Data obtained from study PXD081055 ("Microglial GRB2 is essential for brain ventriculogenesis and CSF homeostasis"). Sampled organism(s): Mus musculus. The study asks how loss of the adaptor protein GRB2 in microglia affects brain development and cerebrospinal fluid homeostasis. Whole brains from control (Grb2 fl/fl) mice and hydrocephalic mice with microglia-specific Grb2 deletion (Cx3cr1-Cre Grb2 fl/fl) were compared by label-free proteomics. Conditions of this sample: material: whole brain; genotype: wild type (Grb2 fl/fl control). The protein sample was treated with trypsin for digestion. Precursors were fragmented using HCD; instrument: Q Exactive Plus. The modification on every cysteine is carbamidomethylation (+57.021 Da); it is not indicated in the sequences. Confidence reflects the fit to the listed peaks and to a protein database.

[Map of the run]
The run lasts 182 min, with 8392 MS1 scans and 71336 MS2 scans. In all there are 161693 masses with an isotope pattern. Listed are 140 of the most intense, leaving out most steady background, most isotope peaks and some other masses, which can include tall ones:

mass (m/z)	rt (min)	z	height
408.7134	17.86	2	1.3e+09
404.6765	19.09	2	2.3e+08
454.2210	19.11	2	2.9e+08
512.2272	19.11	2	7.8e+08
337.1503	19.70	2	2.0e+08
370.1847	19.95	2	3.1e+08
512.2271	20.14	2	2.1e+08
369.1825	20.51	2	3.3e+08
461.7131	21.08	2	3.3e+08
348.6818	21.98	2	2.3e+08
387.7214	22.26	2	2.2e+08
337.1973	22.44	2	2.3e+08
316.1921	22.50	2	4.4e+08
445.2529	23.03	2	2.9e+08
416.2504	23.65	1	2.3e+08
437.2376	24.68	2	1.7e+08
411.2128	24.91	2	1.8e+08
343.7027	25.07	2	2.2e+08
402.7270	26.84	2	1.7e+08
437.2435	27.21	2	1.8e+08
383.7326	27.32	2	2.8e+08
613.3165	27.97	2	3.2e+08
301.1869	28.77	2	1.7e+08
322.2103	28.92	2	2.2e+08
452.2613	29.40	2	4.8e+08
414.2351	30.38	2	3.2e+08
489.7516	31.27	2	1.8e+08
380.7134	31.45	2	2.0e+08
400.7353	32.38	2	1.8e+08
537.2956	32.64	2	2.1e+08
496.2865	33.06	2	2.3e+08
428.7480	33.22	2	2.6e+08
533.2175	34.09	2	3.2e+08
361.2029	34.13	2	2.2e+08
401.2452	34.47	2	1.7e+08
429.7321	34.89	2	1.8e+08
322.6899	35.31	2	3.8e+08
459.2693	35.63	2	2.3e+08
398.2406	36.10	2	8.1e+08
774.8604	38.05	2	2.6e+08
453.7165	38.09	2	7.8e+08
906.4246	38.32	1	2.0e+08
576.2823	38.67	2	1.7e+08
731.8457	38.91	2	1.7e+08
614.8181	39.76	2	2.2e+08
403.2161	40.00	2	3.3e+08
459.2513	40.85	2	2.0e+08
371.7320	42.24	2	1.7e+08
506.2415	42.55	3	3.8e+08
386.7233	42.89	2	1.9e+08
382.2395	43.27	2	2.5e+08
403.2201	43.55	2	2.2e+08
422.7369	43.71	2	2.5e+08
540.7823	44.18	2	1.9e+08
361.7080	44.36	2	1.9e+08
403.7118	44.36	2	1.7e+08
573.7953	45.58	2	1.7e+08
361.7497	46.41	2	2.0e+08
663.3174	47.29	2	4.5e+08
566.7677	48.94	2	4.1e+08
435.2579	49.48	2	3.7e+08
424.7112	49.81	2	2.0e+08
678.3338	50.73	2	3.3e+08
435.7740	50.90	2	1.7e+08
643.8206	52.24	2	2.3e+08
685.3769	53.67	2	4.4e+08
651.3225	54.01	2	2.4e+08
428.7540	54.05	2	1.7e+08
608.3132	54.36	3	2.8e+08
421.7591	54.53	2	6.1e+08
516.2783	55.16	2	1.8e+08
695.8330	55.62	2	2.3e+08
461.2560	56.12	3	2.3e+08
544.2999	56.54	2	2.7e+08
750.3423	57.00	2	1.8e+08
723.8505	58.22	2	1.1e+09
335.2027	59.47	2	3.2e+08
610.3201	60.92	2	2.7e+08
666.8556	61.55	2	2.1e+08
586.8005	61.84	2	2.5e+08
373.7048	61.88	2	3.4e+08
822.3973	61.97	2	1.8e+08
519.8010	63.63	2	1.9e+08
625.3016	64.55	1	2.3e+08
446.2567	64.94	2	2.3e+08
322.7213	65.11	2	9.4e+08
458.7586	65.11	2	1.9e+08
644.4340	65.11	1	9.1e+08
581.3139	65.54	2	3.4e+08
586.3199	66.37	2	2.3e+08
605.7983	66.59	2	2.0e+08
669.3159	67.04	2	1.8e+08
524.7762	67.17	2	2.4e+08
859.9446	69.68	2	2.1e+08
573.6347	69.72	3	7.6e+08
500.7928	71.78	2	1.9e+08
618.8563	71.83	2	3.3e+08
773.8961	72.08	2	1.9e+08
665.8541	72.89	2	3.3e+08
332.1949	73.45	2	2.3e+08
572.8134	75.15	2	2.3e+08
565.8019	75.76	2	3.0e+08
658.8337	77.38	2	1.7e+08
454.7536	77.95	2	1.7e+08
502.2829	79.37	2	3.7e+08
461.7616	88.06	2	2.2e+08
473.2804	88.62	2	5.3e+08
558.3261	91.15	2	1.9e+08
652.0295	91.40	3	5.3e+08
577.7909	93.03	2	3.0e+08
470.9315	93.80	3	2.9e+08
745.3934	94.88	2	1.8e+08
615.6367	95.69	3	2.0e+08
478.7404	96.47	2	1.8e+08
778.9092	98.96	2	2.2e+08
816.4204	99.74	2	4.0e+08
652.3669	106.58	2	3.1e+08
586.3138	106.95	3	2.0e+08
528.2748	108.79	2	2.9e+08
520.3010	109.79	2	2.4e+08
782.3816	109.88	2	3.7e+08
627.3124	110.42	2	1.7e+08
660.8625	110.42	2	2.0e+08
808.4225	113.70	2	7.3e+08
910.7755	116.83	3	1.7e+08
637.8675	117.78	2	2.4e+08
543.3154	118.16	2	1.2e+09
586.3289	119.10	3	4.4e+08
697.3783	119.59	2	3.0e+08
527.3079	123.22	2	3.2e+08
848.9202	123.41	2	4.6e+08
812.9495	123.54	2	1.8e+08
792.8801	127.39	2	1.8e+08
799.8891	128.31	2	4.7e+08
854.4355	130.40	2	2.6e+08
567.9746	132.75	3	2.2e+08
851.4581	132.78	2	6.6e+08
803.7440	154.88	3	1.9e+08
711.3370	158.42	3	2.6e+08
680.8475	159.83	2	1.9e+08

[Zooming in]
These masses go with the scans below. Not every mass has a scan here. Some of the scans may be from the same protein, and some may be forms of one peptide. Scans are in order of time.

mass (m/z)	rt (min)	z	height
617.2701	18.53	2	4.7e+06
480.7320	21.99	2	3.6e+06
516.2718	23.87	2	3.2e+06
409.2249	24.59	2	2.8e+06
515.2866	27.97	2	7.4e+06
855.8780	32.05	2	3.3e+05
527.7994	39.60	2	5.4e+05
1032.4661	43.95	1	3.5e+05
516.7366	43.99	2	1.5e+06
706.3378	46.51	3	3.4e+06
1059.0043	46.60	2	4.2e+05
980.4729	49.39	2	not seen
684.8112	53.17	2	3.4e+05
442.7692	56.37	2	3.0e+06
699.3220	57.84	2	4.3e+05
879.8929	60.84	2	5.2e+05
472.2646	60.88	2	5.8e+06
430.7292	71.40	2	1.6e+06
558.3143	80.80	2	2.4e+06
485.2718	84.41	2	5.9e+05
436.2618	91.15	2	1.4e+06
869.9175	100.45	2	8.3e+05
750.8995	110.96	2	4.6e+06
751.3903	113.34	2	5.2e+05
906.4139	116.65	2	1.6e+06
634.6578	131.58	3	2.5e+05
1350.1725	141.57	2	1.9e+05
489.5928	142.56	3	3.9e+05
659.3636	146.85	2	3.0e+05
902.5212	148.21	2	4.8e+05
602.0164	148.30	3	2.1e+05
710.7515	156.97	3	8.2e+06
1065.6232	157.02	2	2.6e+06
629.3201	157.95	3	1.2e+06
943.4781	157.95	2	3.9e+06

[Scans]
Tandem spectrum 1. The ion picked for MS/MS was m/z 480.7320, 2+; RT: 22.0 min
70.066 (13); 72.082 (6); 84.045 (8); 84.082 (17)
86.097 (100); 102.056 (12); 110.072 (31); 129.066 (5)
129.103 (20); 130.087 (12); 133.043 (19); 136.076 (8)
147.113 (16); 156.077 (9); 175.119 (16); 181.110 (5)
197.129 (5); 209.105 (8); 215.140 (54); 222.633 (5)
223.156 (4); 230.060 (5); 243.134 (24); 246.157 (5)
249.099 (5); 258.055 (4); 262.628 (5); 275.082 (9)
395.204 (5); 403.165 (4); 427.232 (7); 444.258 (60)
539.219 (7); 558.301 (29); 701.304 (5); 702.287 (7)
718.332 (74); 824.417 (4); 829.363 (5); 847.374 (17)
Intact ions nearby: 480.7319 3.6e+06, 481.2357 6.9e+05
Sequence: LECNPTAR
Match confidence: 99%
Source protein: Rap1 GTPase-activating protein 1 (Rap1gap, A2ALS5)
Explained peaks: y1 175.119 | y2 246.157 | y4 444.258 | y4²⁺ 222.633 | y5 558.301 | y6 718.332 | y7 847.374 | b2 243.134 | b3 403.165 | y4-NH3 427.232 | y6-NH3 701.304 | y7-H2O 829.363 | a2 215.140 | int(CN) 275.082 | imm P 70.066 | imm E-H2O 84.045 | imm L/I 86.097 | imm E 102.056 | imm C(cam) 133.043

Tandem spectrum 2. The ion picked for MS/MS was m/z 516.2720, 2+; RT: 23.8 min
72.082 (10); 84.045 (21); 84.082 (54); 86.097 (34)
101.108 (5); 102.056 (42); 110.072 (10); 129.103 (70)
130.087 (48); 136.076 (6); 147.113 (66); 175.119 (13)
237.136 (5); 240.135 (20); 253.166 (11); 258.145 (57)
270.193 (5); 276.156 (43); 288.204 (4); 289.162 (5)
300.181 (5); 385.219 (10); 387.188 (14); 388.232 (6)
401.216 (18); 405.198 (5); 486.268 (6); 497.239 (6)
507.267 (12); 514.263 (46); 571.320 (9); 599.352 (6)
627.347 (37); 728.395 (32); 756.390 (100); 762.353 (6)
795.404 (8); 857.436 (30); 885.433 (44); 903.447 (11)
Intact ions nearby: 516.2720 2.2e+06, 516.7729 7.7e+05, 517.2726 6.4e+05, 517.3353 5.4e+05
Sequence: LRDEIEEK
Match confidence: 99%
Source protein: Kinesin heavy chain isoform 5C (Kif5c, P28738)
Explained peaks: y1 147.113 | y2 276.156 | y3 405.198 | y6 762.353 | b2 270.193 | b3 385.219 | b4 514.263 | b5 627.347 | b6 756.390 | b7 885.433 | y1-H2O 129.103 | y1-NH3 130.087 | y2-H2O 258.145 | y3-H2O 387.188 | b2-NH3 253.166 | b4-NH3 497.239 | a4 486.268 | a5 599.352 | a6 728.395 | a7 857.436 | parent-H2O²⁺ 507.267 | imm E-H2O 84.045 | imm K-NH3 84.082 | imm L/I 86.097 | imm K 101.108 | imm E 102.056

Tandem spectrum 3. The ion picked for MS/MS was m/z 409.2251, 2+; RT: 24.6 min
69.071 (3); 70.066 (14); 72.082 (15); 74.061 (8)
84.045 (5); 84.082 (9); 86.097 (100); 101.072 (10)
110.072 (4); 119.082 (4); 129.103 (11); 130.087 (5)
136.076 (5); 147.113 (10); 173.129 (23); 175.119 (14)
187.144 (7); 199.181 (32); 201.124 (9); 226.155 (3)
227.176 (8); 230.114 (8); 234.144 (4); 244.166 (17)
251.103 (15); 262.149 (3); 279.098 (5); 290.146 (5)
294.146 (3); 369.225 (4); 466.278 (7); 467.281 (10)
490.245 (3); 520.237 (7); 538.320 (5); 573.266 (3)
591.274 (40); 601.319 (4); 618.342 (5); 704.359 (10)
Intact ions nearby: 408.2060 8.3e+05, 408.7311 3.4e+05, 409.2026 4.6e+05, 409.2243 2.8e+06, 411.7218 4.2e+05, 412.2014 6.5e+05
Sequence: ILATEDR
Match confidence: 99%
Source protein: Ras-related protein Rab-9A (Rab9a, Q9R0M6)
Explained peaks: y1 175.119 | y2 290.146 | y4 520.237 | y5 591.274 | y6 704.359 | b2 227.176 | y5-H2O 573.266 | a2 199.181 | imm T 74.061 | imm E-H2O 84.045 | imm L/I 86.097

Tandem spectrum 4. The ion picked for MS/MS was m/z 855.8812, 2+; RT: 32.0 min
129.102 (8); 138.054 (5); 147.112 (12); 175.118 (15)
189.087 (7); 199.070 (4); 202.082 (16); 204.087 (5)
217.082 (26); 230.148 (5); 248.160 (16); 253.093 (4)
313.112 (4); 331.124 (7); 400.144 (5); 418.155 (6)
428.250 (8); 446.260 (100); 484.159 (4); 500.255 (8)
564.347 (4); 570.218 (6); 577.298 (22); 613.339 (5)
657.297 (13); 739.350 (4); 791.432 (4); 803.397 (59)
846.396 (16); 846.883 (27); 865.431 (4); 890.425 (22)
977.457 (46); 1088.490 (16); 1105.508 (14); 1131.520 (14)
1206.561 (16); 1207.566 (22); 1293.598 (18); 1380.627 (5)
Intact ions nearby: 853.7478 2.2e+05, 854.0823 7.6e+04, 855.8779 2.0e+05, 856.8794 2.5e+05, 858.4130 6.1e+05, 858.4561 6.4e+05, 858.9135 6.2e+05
Sequence: SENSSTQSSPEMPTTK
Match confidence: 99%
Source protein: Rap1 GTPase-activating protein 1 (Rap1gap, A2ALS5)
Explained peaks: y1 147.112 | y2 248.160 | y4 446.260 | y5 577.298 | y7 803.397 | y8 890.425 | y9 977.457 | y10 1105.508 | y11 1206.561 | y12 1293.598 | y13 1380.627 | b2 217.082 | b3 331.124 | b4 418.155 | y1-H2O 129.102 | y2-H2O 230.148 | y4-H2O 428.250 | y10-NH3 1088.490 | b2-H2O 199.070 | b3-H2O 313.112 | b4-H2O 400.144 | a2 189.087 | int(NS) 202.082 | y11 iso1 1207.566

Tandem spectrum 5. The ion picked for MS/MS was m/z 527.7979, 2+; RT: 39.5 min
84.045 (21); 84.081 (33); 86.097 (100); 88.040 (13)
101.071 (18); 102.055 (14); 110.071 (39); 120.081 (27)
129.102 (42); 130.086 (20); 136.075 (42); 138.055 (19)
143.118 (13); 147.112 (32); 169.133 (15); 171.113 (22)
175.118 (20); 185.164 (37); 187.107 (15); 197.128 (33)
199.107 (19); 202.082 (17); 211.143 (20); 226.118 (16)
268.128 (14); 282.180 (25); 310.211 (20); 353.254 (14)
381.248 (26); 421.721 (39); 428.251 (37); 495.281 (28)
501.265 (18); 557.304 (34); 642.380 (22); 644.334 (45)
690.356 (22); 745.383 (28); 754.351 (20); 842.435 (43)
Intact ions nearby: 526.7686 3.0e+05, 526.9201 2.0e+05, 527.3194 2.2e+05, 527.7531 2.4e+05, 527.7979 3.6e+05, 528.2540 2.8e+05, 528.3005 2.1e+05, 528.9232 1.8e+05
Sequence: VLPTSPTSPR
Match confidence: 99%
Source protein: SH3 and multiple ankyrin repeat domains protein 1 (Shank1, D3YZU1)
Explained peaks: y1 175.118 | y5 557.304 | y6 644.334 | y7 745.383 | y8 842.435 | y8²⁺ 421.721 | b3 310.211 | a2 185.164 | imm L/I 86.097

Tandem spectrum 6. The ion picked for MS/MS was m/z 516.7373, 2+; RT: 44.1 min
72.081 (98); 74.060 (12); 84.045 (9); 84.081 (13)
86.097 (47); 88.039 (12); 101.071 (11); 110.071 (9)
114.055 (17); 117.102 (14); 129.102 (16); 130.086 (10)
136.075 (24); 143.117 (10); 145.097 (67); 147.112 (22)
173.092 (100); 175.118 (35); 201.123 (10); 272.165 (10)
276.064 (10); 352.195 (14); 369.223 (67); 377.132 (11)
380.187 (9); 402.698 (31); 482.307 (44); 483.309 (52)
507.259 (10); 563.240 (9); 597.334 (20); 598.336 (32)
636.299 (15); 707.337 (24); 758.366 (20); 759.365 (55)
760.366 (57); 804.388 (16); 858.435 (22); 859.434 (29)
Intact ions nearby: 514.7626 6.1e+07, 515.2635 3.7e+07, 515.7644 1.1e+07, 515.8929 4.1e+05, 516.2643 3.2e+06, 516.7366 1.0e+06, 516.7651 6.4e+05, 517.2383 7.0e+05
Sequence: (ac)-ADPAECSIK
Match confidence: 99%
Source protein: Kinesin heavy chain isoform 5C (Kif5c, P28738)
Explained peaks: y1 147.112 | y4 507.259 | y5 636.299 | y6 707.337 | y7 804.388 | y7²⁺ 402.698 | b1 114.055 | y1-H2O 129.102 | y1-NH3 130.086 | imm E-H2O 84.045 | imm K-NH3 84.081 | imm L/I 86.097 | imm D 88.039

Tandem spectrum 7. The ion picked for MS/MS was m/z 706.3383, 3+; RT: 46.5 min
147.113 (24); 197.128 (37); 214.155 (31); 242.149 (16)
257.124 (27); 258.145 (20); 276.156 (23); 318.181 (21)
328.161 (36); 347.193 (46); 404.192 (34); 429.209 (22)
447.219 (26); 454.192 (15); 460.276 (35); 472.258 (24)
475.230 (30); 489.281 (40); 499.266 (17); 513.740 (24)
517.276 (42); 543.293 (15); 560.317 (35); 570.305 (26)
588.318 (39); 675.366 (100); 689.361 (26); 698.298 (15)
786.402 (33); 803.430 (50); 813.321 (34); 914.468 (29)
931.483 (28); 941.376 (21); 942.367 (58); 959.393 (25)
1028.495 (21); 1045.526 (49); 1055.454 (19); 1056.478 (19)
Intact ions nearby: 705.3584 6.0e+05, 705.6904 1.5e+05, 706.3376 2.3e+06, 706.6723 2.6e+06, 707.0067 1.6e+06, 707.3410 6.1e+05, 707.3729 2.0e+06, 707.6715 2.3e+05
Sequence: QLDDKDDEINQQSQLAEK
Match confidence: 99%
Source protein: Kinesin heavy chain isoform 5C (Kif5c, P28738)
Explained peaks: y1 147.113 | y2 276.156 | y3 347.193 | y4 460.276 | y6 675.366 | y7 803.430 | y8 931.483 | y9 1045.526 | b2 242.149 | b8 959.393 | y2-H2O 258.145 | y7-NH3 786.402 | y9-NH3 1028.495 | b4-H2O 454.192 | b6-NH3 698.298 | b7-NH3 813.321 | b8-H2O 941.376 | b8-NH3 942.367 | b9-NH3 1055.454 | a2 214.155 | int(QQ) 257.124

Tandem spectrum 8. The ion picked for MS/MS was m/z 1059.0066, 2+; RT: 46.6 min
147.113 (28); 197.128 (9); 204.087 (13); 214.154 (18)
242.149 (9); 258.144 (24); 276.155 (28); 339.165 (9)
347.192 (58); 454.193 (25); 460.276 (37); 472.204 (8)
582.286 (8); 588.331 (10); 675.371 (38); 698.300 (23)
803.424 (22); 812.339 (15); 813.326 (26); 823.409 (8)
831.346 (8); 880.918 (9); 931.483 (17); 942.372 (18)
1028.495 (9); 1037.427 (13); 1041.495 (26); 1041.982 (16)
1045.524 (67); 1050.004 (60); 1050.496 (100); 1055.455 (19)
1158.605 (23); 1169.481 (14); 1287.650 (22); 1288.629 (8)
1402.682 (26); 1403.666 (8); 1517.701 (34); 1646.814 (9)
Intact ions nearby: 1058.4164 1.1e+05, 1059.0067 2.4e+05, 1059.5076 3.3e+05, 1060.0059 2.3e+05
Same neutral mass as scan 7, at another charge and at about the same time. Recurring here: scan 7's y1, y2, y3, y4, y6, y7, y8 and y9.
Sequence: QLDDKDDEINQQSQLAEK
Match confidence: 99%
Source protein: Kinesin heavy chain isoform 5C (Kif5c, P28738)
Explained peaks: y1 147.113 | y2 276.155 | y3 347.192 | y4 460.276 | y5 588.331 | y6 675.371 | y7 803.424 | y8 931.483 | y9 1045.524 | y10 1158.605 | y11 1287.650 | y12 1402.682 | y13 1517.701 | y14²⁺ 823.409 | y15²⁺ 880.918 | b2 242.149 | b4 472.204 | y2-H2O 258.144 | y9-NH3 1028.495 | b3-H2O 339.165 | b4-H2O 454.193 | b5-H2O 582.286 | b6-NH3 698.300 | b7-H2O 812.339 | b7-NH3 813.326 | b8-NH3 942.372 | b9-NH3 1055.455 | a2 214.154 | parent-H2O²⁺ 1050.004 | parent-NH3²⁺ 1050.496

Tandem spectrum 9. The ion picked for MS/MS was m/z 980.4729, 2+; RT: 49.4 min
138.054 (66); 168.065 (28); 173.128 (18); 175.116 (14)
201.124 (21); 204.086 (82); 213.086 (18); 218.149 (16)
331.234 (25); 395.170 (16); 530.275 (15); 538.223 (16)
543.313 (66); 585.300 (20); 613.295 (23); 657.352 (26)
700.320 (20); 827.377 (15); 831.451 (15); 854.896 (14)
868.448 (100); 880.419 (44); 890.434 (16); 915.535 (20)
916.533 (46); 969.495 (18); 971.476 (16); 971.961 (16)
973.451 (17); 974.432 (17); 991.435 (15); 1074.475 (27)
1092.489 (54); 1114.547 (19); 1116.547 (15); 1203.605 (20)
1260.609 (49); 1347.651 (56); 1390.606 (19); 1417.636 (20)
Sequence: TVSTSHSGSFTPNNPDLAK
Match confidence: 99%
Source protein: Rap1 GTPase-activating protein 1 (Rap1gap, A2ALS5)
Explained peaks: y2 218.149 | y3 331.234 | y5 543.313 | y6 657.352 | y8 868.448 | y9 969.495 | y10 1116.547 | y11 1203.605 | y12 1260.609 | y13 1347.651 | y17²⁺ 880.419 | b2 201.124 | b6 613.295 | b7 700.320 | b10 991.435 | b11 1092.489 | b14 1417.636 | b10-H2O 973.451 | b11-H2O 1074.475 | a2 173.128 | a6 585.300 | parent-H2O²⁺ 971.476 | parent-NH3²⁺ 971.961 | int(PD) 213.086 | int(PNNPD) 538.223

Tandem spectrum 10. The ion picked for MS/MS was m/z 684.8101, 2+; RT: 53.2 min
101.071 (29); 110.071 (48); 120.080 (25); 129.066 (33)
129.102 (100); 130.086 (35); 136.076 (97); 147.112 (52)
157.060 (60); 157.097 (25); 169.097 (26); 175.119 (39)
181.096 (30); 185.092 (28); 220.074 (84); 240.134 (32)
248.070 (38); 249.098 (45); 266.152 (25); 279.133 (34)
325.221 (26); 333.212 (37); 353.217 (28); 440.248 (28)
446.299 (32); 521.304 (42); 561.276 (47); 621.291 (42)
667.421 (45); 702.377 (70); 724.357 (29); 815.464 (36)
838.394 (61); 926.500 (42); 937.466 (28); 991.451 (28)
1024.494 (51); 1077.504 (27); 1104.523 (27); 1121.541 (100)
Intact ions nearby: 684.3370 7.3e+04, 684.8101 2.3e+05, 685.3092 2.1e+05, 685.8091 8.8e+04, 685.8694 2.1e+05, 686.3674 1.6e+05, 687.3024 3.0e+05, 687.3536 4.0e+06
Sequence: CSPSVFNEAETK
Match confidence: 90%
Source protein: Kinesin heavy chain isoform 5C (Kif5c, P28738)
Explained peaks: y1 147.112 | y7 838.394 | y8 937.466 | y9 1024.494 | y10 1121.541 | y10²⁺ 561.276 | b2 248.070 | y1-H2O 129.102 | y1-NH3 130.086 | y10-NH3 1104.523 | a2 220.074 | imm F 120.080

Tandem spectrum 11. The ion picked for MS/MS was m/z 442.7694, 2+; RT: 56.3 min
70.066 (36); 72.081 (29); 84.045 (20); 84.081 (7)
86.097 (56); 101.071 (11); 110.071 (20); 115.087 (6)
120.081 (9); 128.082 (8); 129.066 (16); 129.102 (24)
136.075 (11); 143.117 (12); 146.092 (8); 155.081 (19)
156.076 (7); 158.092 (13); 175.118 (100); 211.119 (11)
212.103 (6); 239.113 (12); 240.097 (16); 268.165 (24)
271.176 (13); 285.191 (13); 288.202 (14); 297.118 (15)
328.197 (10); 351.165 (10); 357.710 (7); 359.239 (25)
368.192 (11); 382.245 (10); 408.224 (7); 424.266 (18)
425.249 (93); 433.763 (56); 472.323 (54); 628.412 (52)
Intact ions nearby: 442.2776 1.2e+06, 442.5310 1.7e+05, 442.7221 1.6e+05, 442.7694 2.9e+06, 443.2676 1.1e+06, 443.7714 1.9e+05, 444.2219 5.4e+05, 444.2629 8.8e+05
Sequence: QQGVLALR
Match confidence: 99%
Source protein: Methionine--tRNA ligase, cytoplasmic (Mars1, Q68FL6)
Explained peaks: y1 175.118 | y2 288.202 | y3 359.239 | y4 472.323 | y6 628.412 | y1-NH3 158.092 | y2-NH3 271.176 | b2-H2O 239.113 | b2-NH3 240.097 | b3-NH3 297.118 | a1 101.071 | parent-H2O²⁺ 433.763 | imm V 72.081 | imm Q-NH3 84.045 | imm L/I 86.097

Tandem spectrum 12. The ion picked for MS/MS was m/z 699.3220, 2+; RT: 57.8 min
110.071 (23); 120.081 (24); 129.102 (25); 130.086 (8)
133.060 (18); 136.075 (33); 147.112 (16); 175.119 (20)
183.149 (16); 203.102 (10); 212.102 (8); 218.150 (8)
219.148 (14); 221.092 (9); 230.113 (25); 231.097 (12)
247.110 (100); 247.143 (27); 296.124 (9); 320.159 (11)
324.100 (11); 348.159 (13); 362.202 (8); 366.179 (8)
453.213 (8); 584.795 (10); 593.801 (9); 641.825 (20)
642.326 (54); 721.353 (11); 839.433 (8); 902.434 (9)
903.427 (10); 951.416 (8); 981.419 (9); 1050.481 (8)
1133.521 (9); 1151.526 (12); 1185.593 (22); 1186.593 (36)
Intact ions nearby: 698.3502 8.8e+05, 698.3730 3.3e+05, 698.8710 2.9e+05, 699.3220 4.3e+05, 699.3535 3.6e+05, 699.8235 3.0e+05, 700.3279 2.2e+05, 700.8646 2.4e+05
Sequence: LGPNSETDHVTPM
Match confidence: 75%
Source protein: Triple functional domain protein (Trio, Q0KL02), if the peptide is right
Explained peaks: y2 247.110 | y3 348.159 | b9 951.416 | b10 1050.481 | b11 1151.526 | b11-H2O 1133.521 | imm H 110.071

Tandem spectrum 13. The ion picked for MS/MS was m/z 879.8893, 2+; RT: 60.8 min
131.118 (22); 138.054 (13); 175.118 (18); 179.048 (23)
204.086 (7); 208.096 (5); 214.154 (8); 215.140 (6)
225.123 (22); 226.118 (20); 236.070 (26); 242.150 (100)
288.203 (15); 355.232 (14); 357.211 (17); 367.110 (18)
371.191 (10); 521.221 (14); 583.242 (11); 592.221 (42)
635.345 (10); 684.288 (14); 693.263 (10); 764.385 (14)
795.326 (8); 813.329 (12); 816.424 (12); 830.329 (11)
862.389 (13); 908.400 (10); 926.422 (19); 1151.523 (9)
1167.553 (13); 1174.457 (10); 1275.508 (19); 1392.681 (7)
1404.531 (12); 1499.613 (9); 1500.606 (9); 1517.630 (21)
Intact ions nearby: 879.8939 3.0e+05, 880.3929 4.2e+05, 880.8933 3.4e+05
Sequence: IQLETSEQHTPQMGC
Match confidence: 99%
Source protein: Rap1 GTPase-activating protein 1 (Rap1gap, A2ALS5)
Explained peaks: y1 179.048 | y2 236.070 | y3 367.110 | y5 592.221 | y6 693.263 | y7 830.329 | y10 1174.457 | y11 1275.508 | y12 1404.531 | y13 1517.630 | b2 242.150 | b3 355.232 | b10 1167.553 | b12 1392.681 | y13-H2O 1499.613 | y13-NH3 1500.606 | b2-NH3 225.123 | a2 214.154 | int(PQ) 226.118 | int(QLE) 371.191

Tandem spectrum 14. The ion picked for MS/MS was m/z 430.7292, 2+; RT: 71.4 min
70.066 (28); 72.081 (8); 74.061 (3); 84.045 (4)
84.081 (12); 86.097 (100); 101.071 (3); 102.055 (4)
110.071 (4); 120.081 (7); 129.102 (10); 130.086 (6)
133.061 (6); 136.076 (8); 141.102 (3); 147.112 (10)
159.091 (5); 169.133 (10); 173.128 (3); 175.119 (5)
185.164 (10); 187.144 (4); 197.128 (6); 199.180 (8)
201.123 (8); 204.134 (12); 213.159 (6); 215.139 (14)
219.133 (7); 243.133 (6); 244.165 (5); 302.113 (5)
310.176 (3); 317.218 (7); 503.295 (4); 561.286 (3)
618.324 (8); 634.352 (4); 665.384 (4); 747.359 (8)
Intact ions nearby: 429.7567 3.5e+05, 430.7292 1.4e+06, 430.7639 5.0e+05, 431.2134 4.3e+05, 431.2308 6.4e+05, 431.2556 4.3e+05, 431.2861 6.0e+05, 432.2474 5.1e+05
Sequence: LEDWLGK
Match confidence: 99%
Source protein: Methionine--tRNA ligase, cytoplasmic (Mars1, Q68FL6)
Explained peaks: y1 147.112 | y2 204.134 | y3 317.218 | y4 503.295 | y5 618.324 | y6 747.359 | b2 243.133 | y1-H2O 129.102 | y1-NH3 130.086 | a2 215.139 | int(DW) 302.113 | imm E-H2O 84.045 | imm K-NH3 84.081 | imm L/I 86.097 | imm E 102.055 | imm W 159.091

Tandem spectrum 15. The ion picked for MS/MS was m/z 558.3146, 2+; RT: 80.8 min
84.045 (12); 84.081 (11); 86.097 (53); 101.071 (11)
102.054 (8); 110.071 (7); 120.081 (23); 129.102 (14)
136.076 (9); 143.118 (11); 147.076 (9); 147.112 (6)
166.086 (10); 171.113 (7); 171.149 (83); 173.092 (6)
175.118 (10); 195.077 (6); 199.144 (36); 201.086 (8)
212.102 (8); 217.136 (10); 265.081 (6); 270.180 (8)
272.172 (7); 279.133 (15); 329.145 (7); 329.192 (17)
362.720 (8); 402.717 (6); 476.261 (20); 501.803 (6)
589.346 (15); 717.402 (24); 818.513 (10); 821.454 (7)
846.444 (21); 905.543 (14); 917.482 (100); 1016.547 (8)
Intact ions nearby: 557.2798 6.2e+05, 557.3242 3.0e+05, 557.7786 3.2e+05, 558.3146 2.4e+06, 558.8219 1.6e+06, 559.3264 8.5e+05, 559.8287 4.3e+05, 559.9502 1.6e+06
Sequence: VVAEQLFGPR
Match confidence: 99%
Source protein: Retinaldehyde-binding protein 1 (Rlbp1, Q9Z275)
Explained peaks: y1 175.118 | y2 272.172 | y3 329.192 | y4 476.261 | y5 589.346 | y6 717.402 | y7 846.444 | y8 917.482 | y9 1016.547 | b2 199.144 | b3 270.180 | a2 171.149 | int(VA-CO) 143.118 | int(VA) 171.113 | int(AE-CO) 173.092 | int(AE) 201.086 | int(AEQ) 329.145 | imm E-H2O 84.045 | imm L/I 86.097 | imm Q 101.071 | imm E 102.054 | imm F 120.081

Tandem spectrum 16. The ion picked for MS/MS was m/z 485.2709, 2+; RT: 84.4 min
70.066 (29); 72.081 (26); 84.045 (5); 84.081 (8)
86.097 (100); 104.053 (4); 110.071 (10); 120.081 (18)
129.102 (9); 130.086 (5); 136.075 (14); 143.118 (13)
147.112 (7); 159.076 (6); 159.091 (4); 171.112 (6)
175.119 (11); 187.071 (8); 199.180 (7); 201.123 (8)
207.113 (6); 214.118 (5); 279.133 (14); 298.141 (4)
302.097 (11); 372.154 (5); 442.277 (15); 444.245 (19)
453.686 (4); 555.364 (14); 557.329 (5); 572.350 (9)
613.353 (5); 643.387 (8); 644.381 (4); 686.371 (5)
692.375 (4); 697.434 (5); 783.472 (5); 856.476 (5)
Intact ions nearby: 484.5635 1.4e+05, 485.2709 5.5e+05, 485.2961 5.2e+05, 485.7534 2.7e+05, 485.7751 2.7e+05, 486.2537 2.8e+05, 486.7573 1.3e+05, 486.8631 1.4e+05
Sequence: GEDILGPLR
Match confidence: 99%
Source protein: Methionine--tRNA ligase, cytoplasmic (Mars1, Q68FL6)
Explained peaks: y1 175.119 | y4 442.277 | y5 555.364 | y7 783.472 | b2 187.071 | b3 302.097 | a2 159.076 | int(LG-CO) 143.118 | int(LG) 171.112 | imm P 70.066 | imm E-H2O 84.045 | imm L/I 86.097

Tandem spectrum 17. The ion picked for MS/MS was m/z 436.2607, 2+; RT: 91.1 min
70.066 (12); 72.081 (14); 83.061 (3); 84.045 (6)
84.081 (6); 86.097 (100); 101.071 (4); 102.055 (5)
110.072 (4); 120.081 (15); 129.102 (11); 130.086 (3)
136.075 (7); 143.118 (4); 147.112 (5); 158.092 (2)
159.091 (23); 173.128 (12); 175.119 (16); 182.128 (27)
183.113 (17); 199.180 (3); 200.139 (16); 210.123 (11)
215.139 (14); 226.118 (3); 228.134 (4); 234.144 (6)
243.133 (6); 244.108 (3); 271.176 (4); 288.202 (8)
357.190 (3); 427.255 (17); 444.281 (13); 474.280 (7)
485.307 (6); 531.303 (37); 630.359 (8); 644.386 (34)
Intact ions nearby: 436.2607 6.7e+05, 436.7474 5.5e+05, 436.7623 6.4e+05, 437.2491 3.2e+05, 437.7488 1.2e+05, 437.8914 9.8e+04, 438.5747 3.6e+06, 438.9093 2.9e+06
Sequence: QVLGWIR
Match confidence: 99%
Source protein: Triple functional domain protein (Trio, Q0KL02) (or a close relative)
Explained peaks: y1 175.119 | y2 288.202 | y3 474.280 | y4 531.303 | y5 644.386 | b2 228.134 | y1-NH3 158.092 | y2-NH3 271.176 | b2-H2O 210.123 | a1 101.071 | a2 200.139 | parent-H2O²⁺ 427.255 | int(GW) 244.108 | int(LGW) 357.190 | imm V 72.081 | imm Q-NH3 84.045 | imm L/I 86.097 | imm W 159.091

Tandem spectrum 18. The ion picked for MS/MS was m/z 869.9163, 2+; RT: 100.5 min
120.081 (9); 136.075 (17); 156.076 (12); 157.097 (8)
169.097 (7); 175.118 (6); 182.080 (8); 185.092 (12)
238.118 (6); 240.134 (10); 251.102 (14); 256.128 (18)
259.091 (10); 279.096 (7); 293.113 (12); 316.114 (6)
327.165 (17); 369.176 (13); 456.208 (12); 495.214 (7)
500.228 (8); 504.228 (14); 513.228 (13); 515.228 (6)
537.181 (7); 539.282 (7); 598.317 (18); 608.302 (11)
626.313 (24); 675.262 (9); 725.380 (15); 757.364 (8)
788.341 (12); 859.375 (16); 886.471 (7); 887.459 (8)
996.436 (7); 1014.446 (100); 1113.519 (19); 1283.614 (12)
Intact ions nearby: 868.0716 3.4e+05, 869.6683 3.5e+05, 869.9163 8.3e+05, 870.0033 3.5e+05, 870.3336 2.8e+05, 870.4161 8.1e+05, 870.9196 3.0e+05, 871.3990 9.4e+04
Sequence: SPAAEGLVPCGSLCIAH
Match confidence: 99%
Source protein: Triple functional domain protein (Trio, Q0KL02)
Explained peaks: y1 156.076 | y4 500.228 | y7 757.364 | y9 1014.446 | y10 1113.519 | y12 1283.614 | b2 185.092 | b3 256.128 | b4 327.165 | b5 456.208 | b6 513.228 | b7 626.313 | b8 725.380 | y9-H2O 996.436 | b3-H2O 238.118 | b6-H2O 495.214 | b7-H2O 608.302 | a2 157.097 | a7 598.317 | int(PA) 169.097 | int(PAA) 240.134 | int(PAAE) 369.176 | int(PCGSL) 515.228 | int(PAAEGL) 539.282

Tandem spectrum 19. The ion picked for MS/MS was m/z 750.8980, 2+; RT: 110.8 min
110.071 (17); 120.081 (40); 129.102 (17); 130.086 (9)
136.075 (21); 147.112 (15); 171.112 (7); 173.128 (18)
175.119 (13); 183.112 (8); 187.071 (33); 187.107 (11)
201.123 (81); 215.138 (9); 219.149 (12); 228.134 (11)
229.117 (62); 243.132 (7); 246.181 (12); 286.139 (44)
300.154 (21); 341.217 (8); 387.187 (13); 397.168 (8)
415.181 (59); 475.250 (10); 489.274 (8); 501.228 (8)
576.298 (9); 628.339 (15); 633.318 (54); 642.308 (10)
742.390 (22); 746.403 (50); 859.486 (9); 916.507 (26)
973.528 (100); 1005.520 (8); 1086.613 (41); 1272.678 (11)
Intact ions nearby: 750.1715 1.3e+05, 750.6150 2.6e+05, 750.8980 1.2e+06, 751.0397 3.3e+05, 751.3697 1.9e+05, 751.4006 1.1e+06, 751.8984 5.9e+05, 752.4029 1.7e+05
Sequence: DLGEIGGIIGTNDVK
Match confidence: 99%
Source protein: Kinesin heavy chain isoform 5C (Kif5c, P28738)
Explained peaks: y1 147.112 | y2 246.181 | y4 475.250 | y5 576.298 | y6 633.318 | y7 746.403 | y8 859.486 | y9 916.507 | y10 973.528 | y11 1086.613 | y13 1272.678 | b2 229.117 | b3 286.139 | b4 415.181 | b7 642.308 | y1-H2O 129.102 | y1-NH3 130.086 | b4-H2O 397.168 | a2 201.123 | a4 387.187 | parent-NH3²⁺ 742.390 | int(LG) 171.112 | int(GE) 187.071 | int(EI-CO) 215.138 | int(IGG) 228.134 | int(EI) 243.132 | int(LGE) 300.154 | int(IGGI) 341.217

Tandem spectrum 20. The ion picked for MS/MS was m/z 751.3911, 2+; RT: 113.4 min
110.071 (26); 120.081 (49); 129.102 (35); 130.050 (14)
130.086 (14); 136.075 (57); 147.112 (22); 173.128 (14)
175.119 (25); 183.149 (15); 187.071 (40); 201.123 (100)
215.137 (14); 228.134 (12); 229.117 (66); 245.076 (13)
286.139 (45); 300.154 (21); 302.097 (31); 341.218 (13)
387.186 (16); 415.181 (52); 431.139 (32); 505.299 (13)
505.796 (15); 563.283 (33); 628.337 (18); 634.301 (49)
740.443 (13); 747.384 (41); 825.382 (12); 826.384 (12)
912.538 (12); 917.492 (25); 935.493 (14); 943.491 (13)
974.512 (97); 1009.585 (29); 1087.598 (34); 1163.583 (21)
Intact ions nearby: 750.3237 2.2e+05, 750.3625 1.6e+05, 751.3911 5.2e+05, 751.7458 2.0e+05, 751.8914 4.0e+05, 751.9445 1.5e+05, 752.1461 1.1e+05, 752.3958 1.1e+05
Against scan 19, the neutral mass is about 0.99 Da heavier. The peaks in common include that scan's b2, b3, b4 and y1. Moved by the same mass: scan 19's y6 to 634.301, y7 to 747.384, y9 to 917.492, y10 to 974.512, y11 to 1087.598.
Sequence: DLGEIGGIIGTN(deam)DVK
Match confidence: 90%
Source protein: Kinesin heavy chain isoform 5C (Kif5c, P28738)
Explained peaks: y1 147.112 | y6 634.301 | y7 747.384 | y9 917.492 | y10 974.512 | y11 1087.598 | b2 229.117 | b3 286.139 | b4 415.181 | y1-H2O 129.102 | y1-NH3 130.086 | a2 201.123 | a4 387.186 | int(GE) 187.071 | int(IGG) 228.134 | int(LGE) 300.154 | int(IGGI) 341.218

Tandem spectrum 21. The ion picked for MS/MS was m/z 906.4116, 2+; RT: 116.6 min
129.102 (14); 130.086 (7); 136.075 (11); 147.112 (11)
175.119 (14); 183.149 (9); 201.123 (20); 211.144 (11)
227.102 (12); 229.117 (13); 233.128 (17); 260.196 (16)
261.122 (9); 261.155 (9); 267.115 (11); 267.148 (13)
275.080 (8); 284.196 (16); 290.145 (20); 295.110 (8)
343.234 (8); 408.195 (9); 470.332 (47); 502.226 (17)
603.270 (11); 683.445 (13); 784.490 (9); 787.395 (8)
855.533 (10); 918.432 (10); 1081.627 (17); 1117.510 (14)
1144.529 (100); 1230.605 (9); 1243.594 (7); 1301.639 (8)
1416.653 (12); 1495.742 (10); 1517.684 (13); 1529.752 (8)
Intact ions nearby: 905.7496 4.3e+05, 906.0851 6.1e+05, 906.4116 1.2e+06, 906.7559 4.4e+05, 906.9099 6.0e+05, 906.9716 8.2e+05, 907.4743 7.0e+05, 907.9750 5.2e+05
Sequence: FFGGCVPEMALTPDDR
Match confidence: 99%
Source protein: Methionine--tRNA ligase, cytoplasmic (Mars1, Q68FL6)
Explained peaks: y1 175.119 | y2 290.145 | y4 502.226 | y5 603.270 | y7 787.395 | y8 918.432 | y10 1144.529 | y11 1243.594 | y14 1517.684 | a2 267.148 | int(GGC) 275.080

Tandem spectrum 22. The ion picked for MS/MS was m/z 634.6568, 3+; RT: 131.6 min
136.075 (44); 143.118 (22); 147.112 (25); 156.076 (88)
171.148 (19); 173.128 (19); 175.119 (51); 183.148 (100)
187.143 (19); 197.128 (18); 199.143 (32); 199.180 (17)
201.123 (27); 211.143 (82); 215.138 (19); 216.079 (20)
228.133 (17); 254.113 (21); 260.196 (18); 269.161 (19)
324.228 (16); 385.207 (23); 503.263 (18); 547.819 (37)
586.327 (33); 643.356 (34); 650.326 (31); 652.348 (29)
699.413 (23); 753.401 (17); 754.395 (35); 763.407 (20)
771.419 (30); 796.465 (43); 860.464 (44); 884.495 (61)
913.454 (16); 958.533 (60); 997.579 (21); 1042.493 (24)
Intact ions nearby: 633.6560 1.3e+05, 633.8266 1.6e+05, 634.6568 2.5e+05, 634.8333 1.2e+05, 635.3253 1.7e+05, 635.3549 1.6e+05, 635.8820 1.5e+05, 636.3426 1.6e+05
Sequence: IPMPVNFNEPLSM(ox)LQR
Match confidence: 90%
Source protein: Oxysterol-binding protein 1 (Osbp, Q3B7Z2) (or a close relative)
Explained peaks: y1 175.119 | y5 650.326 | y6 763.407 | y7 860.464 | b2 211.143 | b6 652.348 | b8 913.454 | b9 1042.493 | y5-CH4SO 586.327 | y6-CH4SO 699.413 | y7-CH4SO 796.465 | a2 183.148

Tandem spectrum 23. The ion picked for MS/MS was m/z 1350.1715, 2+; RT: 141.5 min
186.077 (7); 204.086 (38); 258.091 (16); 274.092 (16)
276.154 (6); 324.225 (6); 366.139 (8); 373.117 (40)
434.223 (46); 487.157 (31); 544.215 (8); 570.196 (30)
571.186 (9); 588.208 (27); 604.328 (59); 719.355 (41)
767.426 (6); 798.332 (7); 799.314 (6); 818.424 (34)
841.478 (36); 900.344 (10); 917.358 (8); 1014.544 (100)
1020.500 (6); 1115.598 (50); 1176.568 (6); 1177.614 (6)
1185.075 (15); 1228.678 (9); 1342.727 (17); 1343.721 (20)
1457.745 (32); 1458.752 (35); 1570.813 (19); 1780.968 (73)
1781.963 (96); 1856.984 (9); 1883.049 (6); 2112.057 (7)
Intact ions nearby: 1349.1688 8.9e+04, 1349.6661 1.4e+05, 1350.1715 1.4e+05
Sequence: SLEPCDNTPIIDNITPVVDGISAEK at M+2
Match confidence: 90%
Runners-up: SLEPCDN(deam)TPIIDNITPVVDGISAEK at M+1 (prob. 10%)
Source protein: Kinesin heavy chain isoform 5C (Kif5c, P28738)
Explained peaks (first sequence): y2 276.154 | y4 434.223 | y6 604.328 | y7 719.355 | y8 818.424 | y10 1014.544 | y11 1115.598 | y12 1228.678 | y13 1342.727 | y14 1457.745 | y17 1780.968 | b8 917.358 | b8-NH3 900.344 | int(PC) 258.091 | int(PII) 324.225 | int(PCD) 373.117 | int(PCDN) 487.157 | int(PCDNT) 588.208 | y13 iso1 1343.721 | y14 iso1 1458.752 | y17 iso1 1781.963

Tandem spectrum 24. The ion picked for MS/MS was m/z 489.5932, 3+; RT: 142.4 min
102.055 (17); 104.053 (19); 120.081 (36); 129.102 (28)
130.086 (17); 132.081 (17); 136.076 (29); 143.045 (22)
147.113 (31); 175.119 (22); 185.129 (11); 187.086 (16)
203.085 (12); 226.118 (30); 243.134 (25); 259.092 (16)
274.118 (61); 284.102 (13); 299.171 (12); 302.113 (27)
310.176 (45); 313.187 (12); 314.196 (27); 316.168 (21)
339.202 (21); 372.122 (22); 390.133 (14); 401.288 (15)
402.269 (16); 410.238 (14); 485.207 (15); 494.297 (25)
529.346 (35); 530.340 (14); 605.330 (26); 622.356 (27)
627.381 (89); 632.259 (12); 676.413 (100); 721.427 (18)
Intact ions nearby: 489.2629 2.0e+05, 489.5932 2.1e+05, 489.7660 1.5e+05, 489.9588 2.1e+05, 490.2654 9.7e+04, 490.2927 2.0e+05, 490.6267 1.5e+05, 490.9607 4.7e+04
Sequence: EEMLEIVQAIYK at M+1
Match confidence: 99%
Source protein: Neuron-specific calcium-binding protein hippocalcin (Hpca, P84075)
Explained peaks: y1 147.113 | y2 310.176 | y4 494.297 | y5 622.356 | y6 721.427 | b2 259.092 | b3 390.133 | b5 632.259 | y1-H2O 129.102 | y1-NH3 130.086 | y5-NH3 605.330 | b3-H2O 372.122 | b4-H2O 485.207 | a1 102.055 | int(VQA) 299.171 | int(QAI) 313.187 | imm M 104.053 | imm Y 136.076

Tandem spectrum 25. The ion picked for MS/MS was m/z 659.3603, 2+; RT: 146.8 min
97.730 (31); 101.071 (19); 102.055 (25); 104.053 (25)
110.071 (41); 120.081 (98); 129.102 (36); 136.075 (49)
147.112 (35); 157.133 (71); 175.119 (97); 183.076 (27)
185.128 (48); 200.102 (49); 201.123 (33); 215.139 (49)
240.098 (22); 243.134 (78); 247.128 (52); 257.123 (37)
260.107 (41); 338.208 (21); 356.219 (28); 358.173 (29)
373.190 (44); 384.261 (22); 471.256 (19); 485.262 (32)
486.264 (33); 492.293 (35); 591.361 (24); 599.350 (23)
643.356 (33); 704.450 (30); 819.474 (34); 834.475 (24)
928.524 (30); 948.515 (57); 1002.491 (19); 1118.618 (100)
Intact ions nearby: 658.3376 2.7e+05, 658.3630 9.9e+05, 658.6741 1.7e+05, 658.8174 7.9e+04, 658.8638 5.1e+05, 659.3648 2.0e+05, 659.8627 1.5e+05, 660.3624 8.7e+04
Sequence: AQGLEDLVGIFR
Match confidence: 99%
Source protein: WD repeat, SAM and U-box domain-containing protein 1 (Wdsub1, Q9D0I6)
Explained peaks: y1 175.119 | y4 492.293 | y5 591.361 | y6 704.450 | y7 819.474 | y8 948.515 | y10 1118.618 | b2 200.102 | b3 257.123 | b2-NH3 183.076 | b3-NH3 240.098 | imm Q 101.071 | imm E 102.055 | imm F 120.081

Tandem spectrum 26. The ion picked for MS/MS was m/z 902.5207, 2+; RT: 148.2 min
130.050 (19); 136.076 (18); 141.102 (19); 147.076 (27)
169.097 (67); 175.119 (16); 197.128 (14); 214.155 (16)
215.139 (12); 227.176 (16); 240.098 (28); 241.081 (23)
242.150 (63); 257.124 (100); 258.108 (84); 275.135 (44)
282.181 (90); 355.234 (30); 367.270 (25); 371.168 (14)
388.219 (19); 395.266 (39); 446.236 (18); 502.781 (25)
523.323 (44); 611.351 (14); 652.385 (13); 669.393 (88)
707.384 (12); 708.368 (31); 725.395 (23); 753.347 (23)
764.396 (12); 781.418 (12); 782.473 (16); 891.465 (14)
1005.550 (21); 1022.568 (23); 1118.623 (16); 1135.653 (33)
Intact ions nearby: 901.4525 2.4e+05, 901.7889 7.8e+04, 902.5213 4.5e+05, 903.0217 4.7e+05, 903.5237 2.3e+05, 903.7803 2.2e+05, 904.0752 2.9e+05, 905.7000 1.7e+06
Sequence: QIIQQNPSLLPALLQQ
Match confidence: 99%
Source protein: UV excision repair protein RAD23 homolog B (Rad23b, P54728)
Explained peaks: y1 147.076 | y2 275.135 | y3 388.219 | y6 669.393 | y7 782.473 | b2 242.150 | b3 355.234 | b5 611.351 | b6 725.395 | b9 1022.568 | b10 1135.653 | y1-NH3 130.050 | y2-H2O 257.124 | y2-NH3 258.108 | b6-H2O 707.384 | b6-NH3 708.368 | b8-H2O 891.465 | b10-NH3 1118.623 | a2 214.155 | int(PA-CO) 141.102 | int(PA) 169.097 | int(II) 227.176 | int(LPA) 282.181 | int(QQN) 371.168 | int(LLPA) 395.266 | int(PALLQ) 523.323

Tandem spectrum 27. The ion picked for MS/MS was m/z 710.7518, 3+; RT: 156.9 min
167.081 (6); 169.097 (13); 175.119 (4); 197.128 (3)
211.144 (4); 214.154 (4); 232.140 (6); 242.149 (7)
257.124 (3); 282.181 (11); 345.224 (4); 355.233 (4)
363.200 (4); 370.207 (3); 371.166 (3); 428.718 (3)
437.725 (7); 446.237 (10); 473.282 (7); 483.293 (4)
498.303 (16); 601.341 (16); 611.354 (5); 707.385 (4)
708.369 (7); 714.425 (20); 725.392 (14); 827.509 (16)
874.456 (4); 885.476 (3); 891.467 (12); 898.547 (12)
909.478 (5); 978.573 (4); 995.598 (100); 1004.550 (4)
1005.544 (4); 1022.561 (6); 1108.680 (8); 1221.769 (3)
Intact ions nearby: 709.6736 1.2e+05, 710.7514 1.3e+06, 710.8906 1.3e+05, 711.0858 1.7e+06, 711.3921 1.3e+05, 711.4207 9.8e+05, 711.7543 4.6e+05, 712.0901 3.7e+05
Compared with scan 26, the neutral mass is about 326.21 Da heavier. The peaks in common include scan 26's b2, b3, b5, b6 and b9. Shifted by that mass: that scan's y1 to 473.282 (y4 here), y2 to 601.341 (y5 here), y3 to 714.425 (y6 here), y6 to 995.598 (y9 here), y7 to 1108.680 (y10 here).
Sequence: QIIQQNPSLLPALLQQIGR
Match confidence: 99%
Source protein: UV excision repair protein RAD23 homolog B (Rad23b, P54728)
Explained peaks: y1 175.119 | y2 232.140 | y3 345.224 | y4 473.282 | y5 601.341 | y6 714.425 | y7 827.509 | y8 898.547 | y9 995.598 | y9²⁺ 498.303 | y10 1108.680 | y11 1221.769 | b2 242.149 | b3 355.233 | b4 483.293 | b5 611.354 | b6 725.392 | b8 909.478 | b9 1022.561 | y9-NH3 978.573 | b6-H2O 707.385 | b6-NH3 708.369 | b8-H2O 891.467 | b9-H2O 1004.550 | a2 214.154 | int(PA) 169.097 | int(LP) 211.144 | int(QQ) 257.124 | int(LPA) 282.181 | int(IQQ) 370.207 | int(QQN) 371.166

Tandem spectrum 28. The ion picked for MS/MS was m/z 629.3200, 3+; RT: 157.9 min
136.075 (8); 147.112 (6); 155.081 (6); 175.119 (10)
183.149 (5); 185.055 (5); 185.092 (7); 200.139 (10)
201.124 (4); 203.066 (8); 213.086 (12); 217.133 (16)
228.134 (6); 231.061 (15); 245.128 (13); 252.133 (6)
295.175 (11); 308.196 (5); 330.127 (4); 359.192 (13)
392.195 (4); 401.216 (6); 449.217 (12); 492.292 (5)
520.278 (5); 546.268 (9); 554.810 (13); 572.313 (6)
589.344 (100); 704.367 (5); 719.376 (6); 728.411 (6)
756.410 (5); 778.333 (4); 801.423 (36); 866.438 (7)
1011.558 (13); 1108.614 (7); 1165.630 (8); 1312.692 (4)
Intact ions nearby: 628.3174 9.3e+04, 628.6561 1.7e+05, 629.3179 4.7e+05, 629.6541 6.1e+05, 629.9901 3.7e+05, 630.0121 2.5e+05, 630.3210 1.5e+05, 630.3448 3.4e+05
Sequence: DDVPFFGPPLPDPAVFR
Match confidence: 99%
Source protein: Rap1 GTPase-activating protein 1 (Rap1gap, A2ALS5)
Explained peaks: y1 175.119 | y4 492.292 | y5 589.344 | y5²⁺ 295.175 | y6 704.367 | y7 801.423 | y7²⁺ 401.216 | y9 1011.558 | y10 1108.614 | y10²⁺ 554.810 | y11 1165.630 | y12 1312.692 | b2 231.061 | b3 330.127 | b7 778.333 | y5-NH3 572.313 | a2 203.066 | int(GP) 155.081 | int(PD-CO) 185.092 | int(PD) 213.086 | int(PF-CO) 217.133 | int(PF) 245.128 | int(GPP) 252.133 | int(PPL) 308.196 | int(PFF) 392.195 | int(PFFG) 449.217 | int(PPLPD) 520.278 | int(PFFGP) 546.268

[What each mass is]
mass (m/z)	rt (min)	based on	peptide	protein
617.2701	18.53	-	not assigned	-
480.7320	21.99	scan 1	LECNPTAR	Rap1gap
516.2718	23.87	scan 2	LRDEIEEK	Kif5c
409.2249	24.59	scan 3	ILATEDR	Rab9a
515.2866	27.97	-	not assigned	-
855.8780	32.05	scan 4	SENSSTQSSPEMPTTK	Rap1gap
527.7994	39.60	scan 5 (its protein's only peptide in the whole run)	VLPTSPTSPR	Shank1 (rests on one peptide)
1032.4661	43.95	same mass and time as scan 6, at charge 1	(ac)-ADPAECSIK	Kif5c
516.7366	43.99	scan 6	(ac)-ADPAECSIK	Kif5c
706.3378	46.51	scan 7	QLDDKDDEINQQSQLAEK	Kif5c
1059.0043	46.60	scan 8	QLDDKDDEINQQSQLAEK	Kif5c
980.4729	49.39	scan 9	TVSTSHSGSFTPNNPDLAK	Rap1gap
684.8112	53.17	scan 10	CSPSVFNEAETK	Kif5c
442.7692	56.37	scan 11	QQGVLALR	Mars1
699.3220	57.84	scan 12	LGPNSETDHVTPM (uncertain)	Trio, if the peptide is right
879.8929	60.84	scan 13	IQLETSEQHTPQMGC	Rap1gap
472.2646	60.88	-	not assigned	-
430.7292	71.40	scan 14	LEDWLGK	Mars1
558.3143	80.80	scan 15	VVAEQLFGPR	Rlbp1
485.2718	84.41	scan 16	GEDILGPLR	Mars1
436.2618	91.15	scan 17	QVLGWIR	Trio (or a close relative)
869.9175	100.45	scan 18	SPAAEGLVPCGSLCIAH	Trio
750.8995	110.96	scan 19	DLGEIGGIIGTNDVK	Kif5c
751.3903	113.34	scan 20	DLGEIGGIIGTN(deam)DVK	Kif5c
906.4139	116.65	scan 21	FFGGCVPEMALTPDDR	Mars1
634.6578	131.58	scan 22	IPMPVNFNEPLSM(ox)LQR	Osbp (or a close relative)
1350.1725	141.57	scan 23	SLEPCDNTPIIDNITPVVDGISAEK at M+2	Kif5c
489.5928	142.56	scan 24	EEMLEIVQAIYK at M+1	Hpca
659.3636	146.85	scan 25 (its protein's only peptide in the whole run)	AQGLEDLVGIFR	Wdsub1 (rests on one peptide)
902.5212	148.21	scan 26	QIIQQNPSLLPALLQQ	Rad23b
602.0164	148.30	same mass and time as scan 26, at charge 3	QIIQQNPSLLPALLQQ	Rad23b
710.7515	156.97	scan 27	QIIQQNPSLLPALLQQIGR	Rad23b
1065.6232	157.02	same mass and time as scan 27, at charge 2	QIIQQNPSLLPALLQQIGR	Rad23b
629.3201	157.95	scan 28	DDVPFFGPPLPDPAVFR	Rap1gap
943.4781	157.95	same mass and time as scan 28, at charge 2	DDVPFFGPPLPDPAVFR	Rap1gap

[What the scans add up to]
- Scans 1, 4, 9, 13 and 28: 5 peptides of Rap1 GTPase-activating protein 1 (Rap1gap, A2ALS5). These scans cover residues 81-88, 340-356, 454-472, 534-549 and 649-663 of its 663 residues.
- Scans 2, 6, 7, 8, 10, 19, 20 and 23: 6 peptides of Kinesin heavy chain isoform 5C (Kif5c, P28738). These scans cover residues 2-10, 304-315, 389-413, 426-443, 556-570 and 720-727 of its 956 residues.
- Scans 11, 14, 16 and 21: 4 peptides of Methionine--tRNA ligase, cytoplasmic (Mars1, Q68FL6). These scans cover residues 110-118, 192-199, 463-469 and 666-681 of its 902 residues.
- Scans 17 and 18: 2 peptides of Triple functional domain protein (Trio, Q0KL02). These scans cover residues 918-924 and 1704-1720 of its 3102 residues. 1 of the peptides could also come from a close relative. Scan 12 may belong here too.
- Scans 26 and 27: 2 peptides of UV excision repair protein RAD23 homolog B (Rad23b, P54728). These scans cover residues 290-308 of its 416 residues.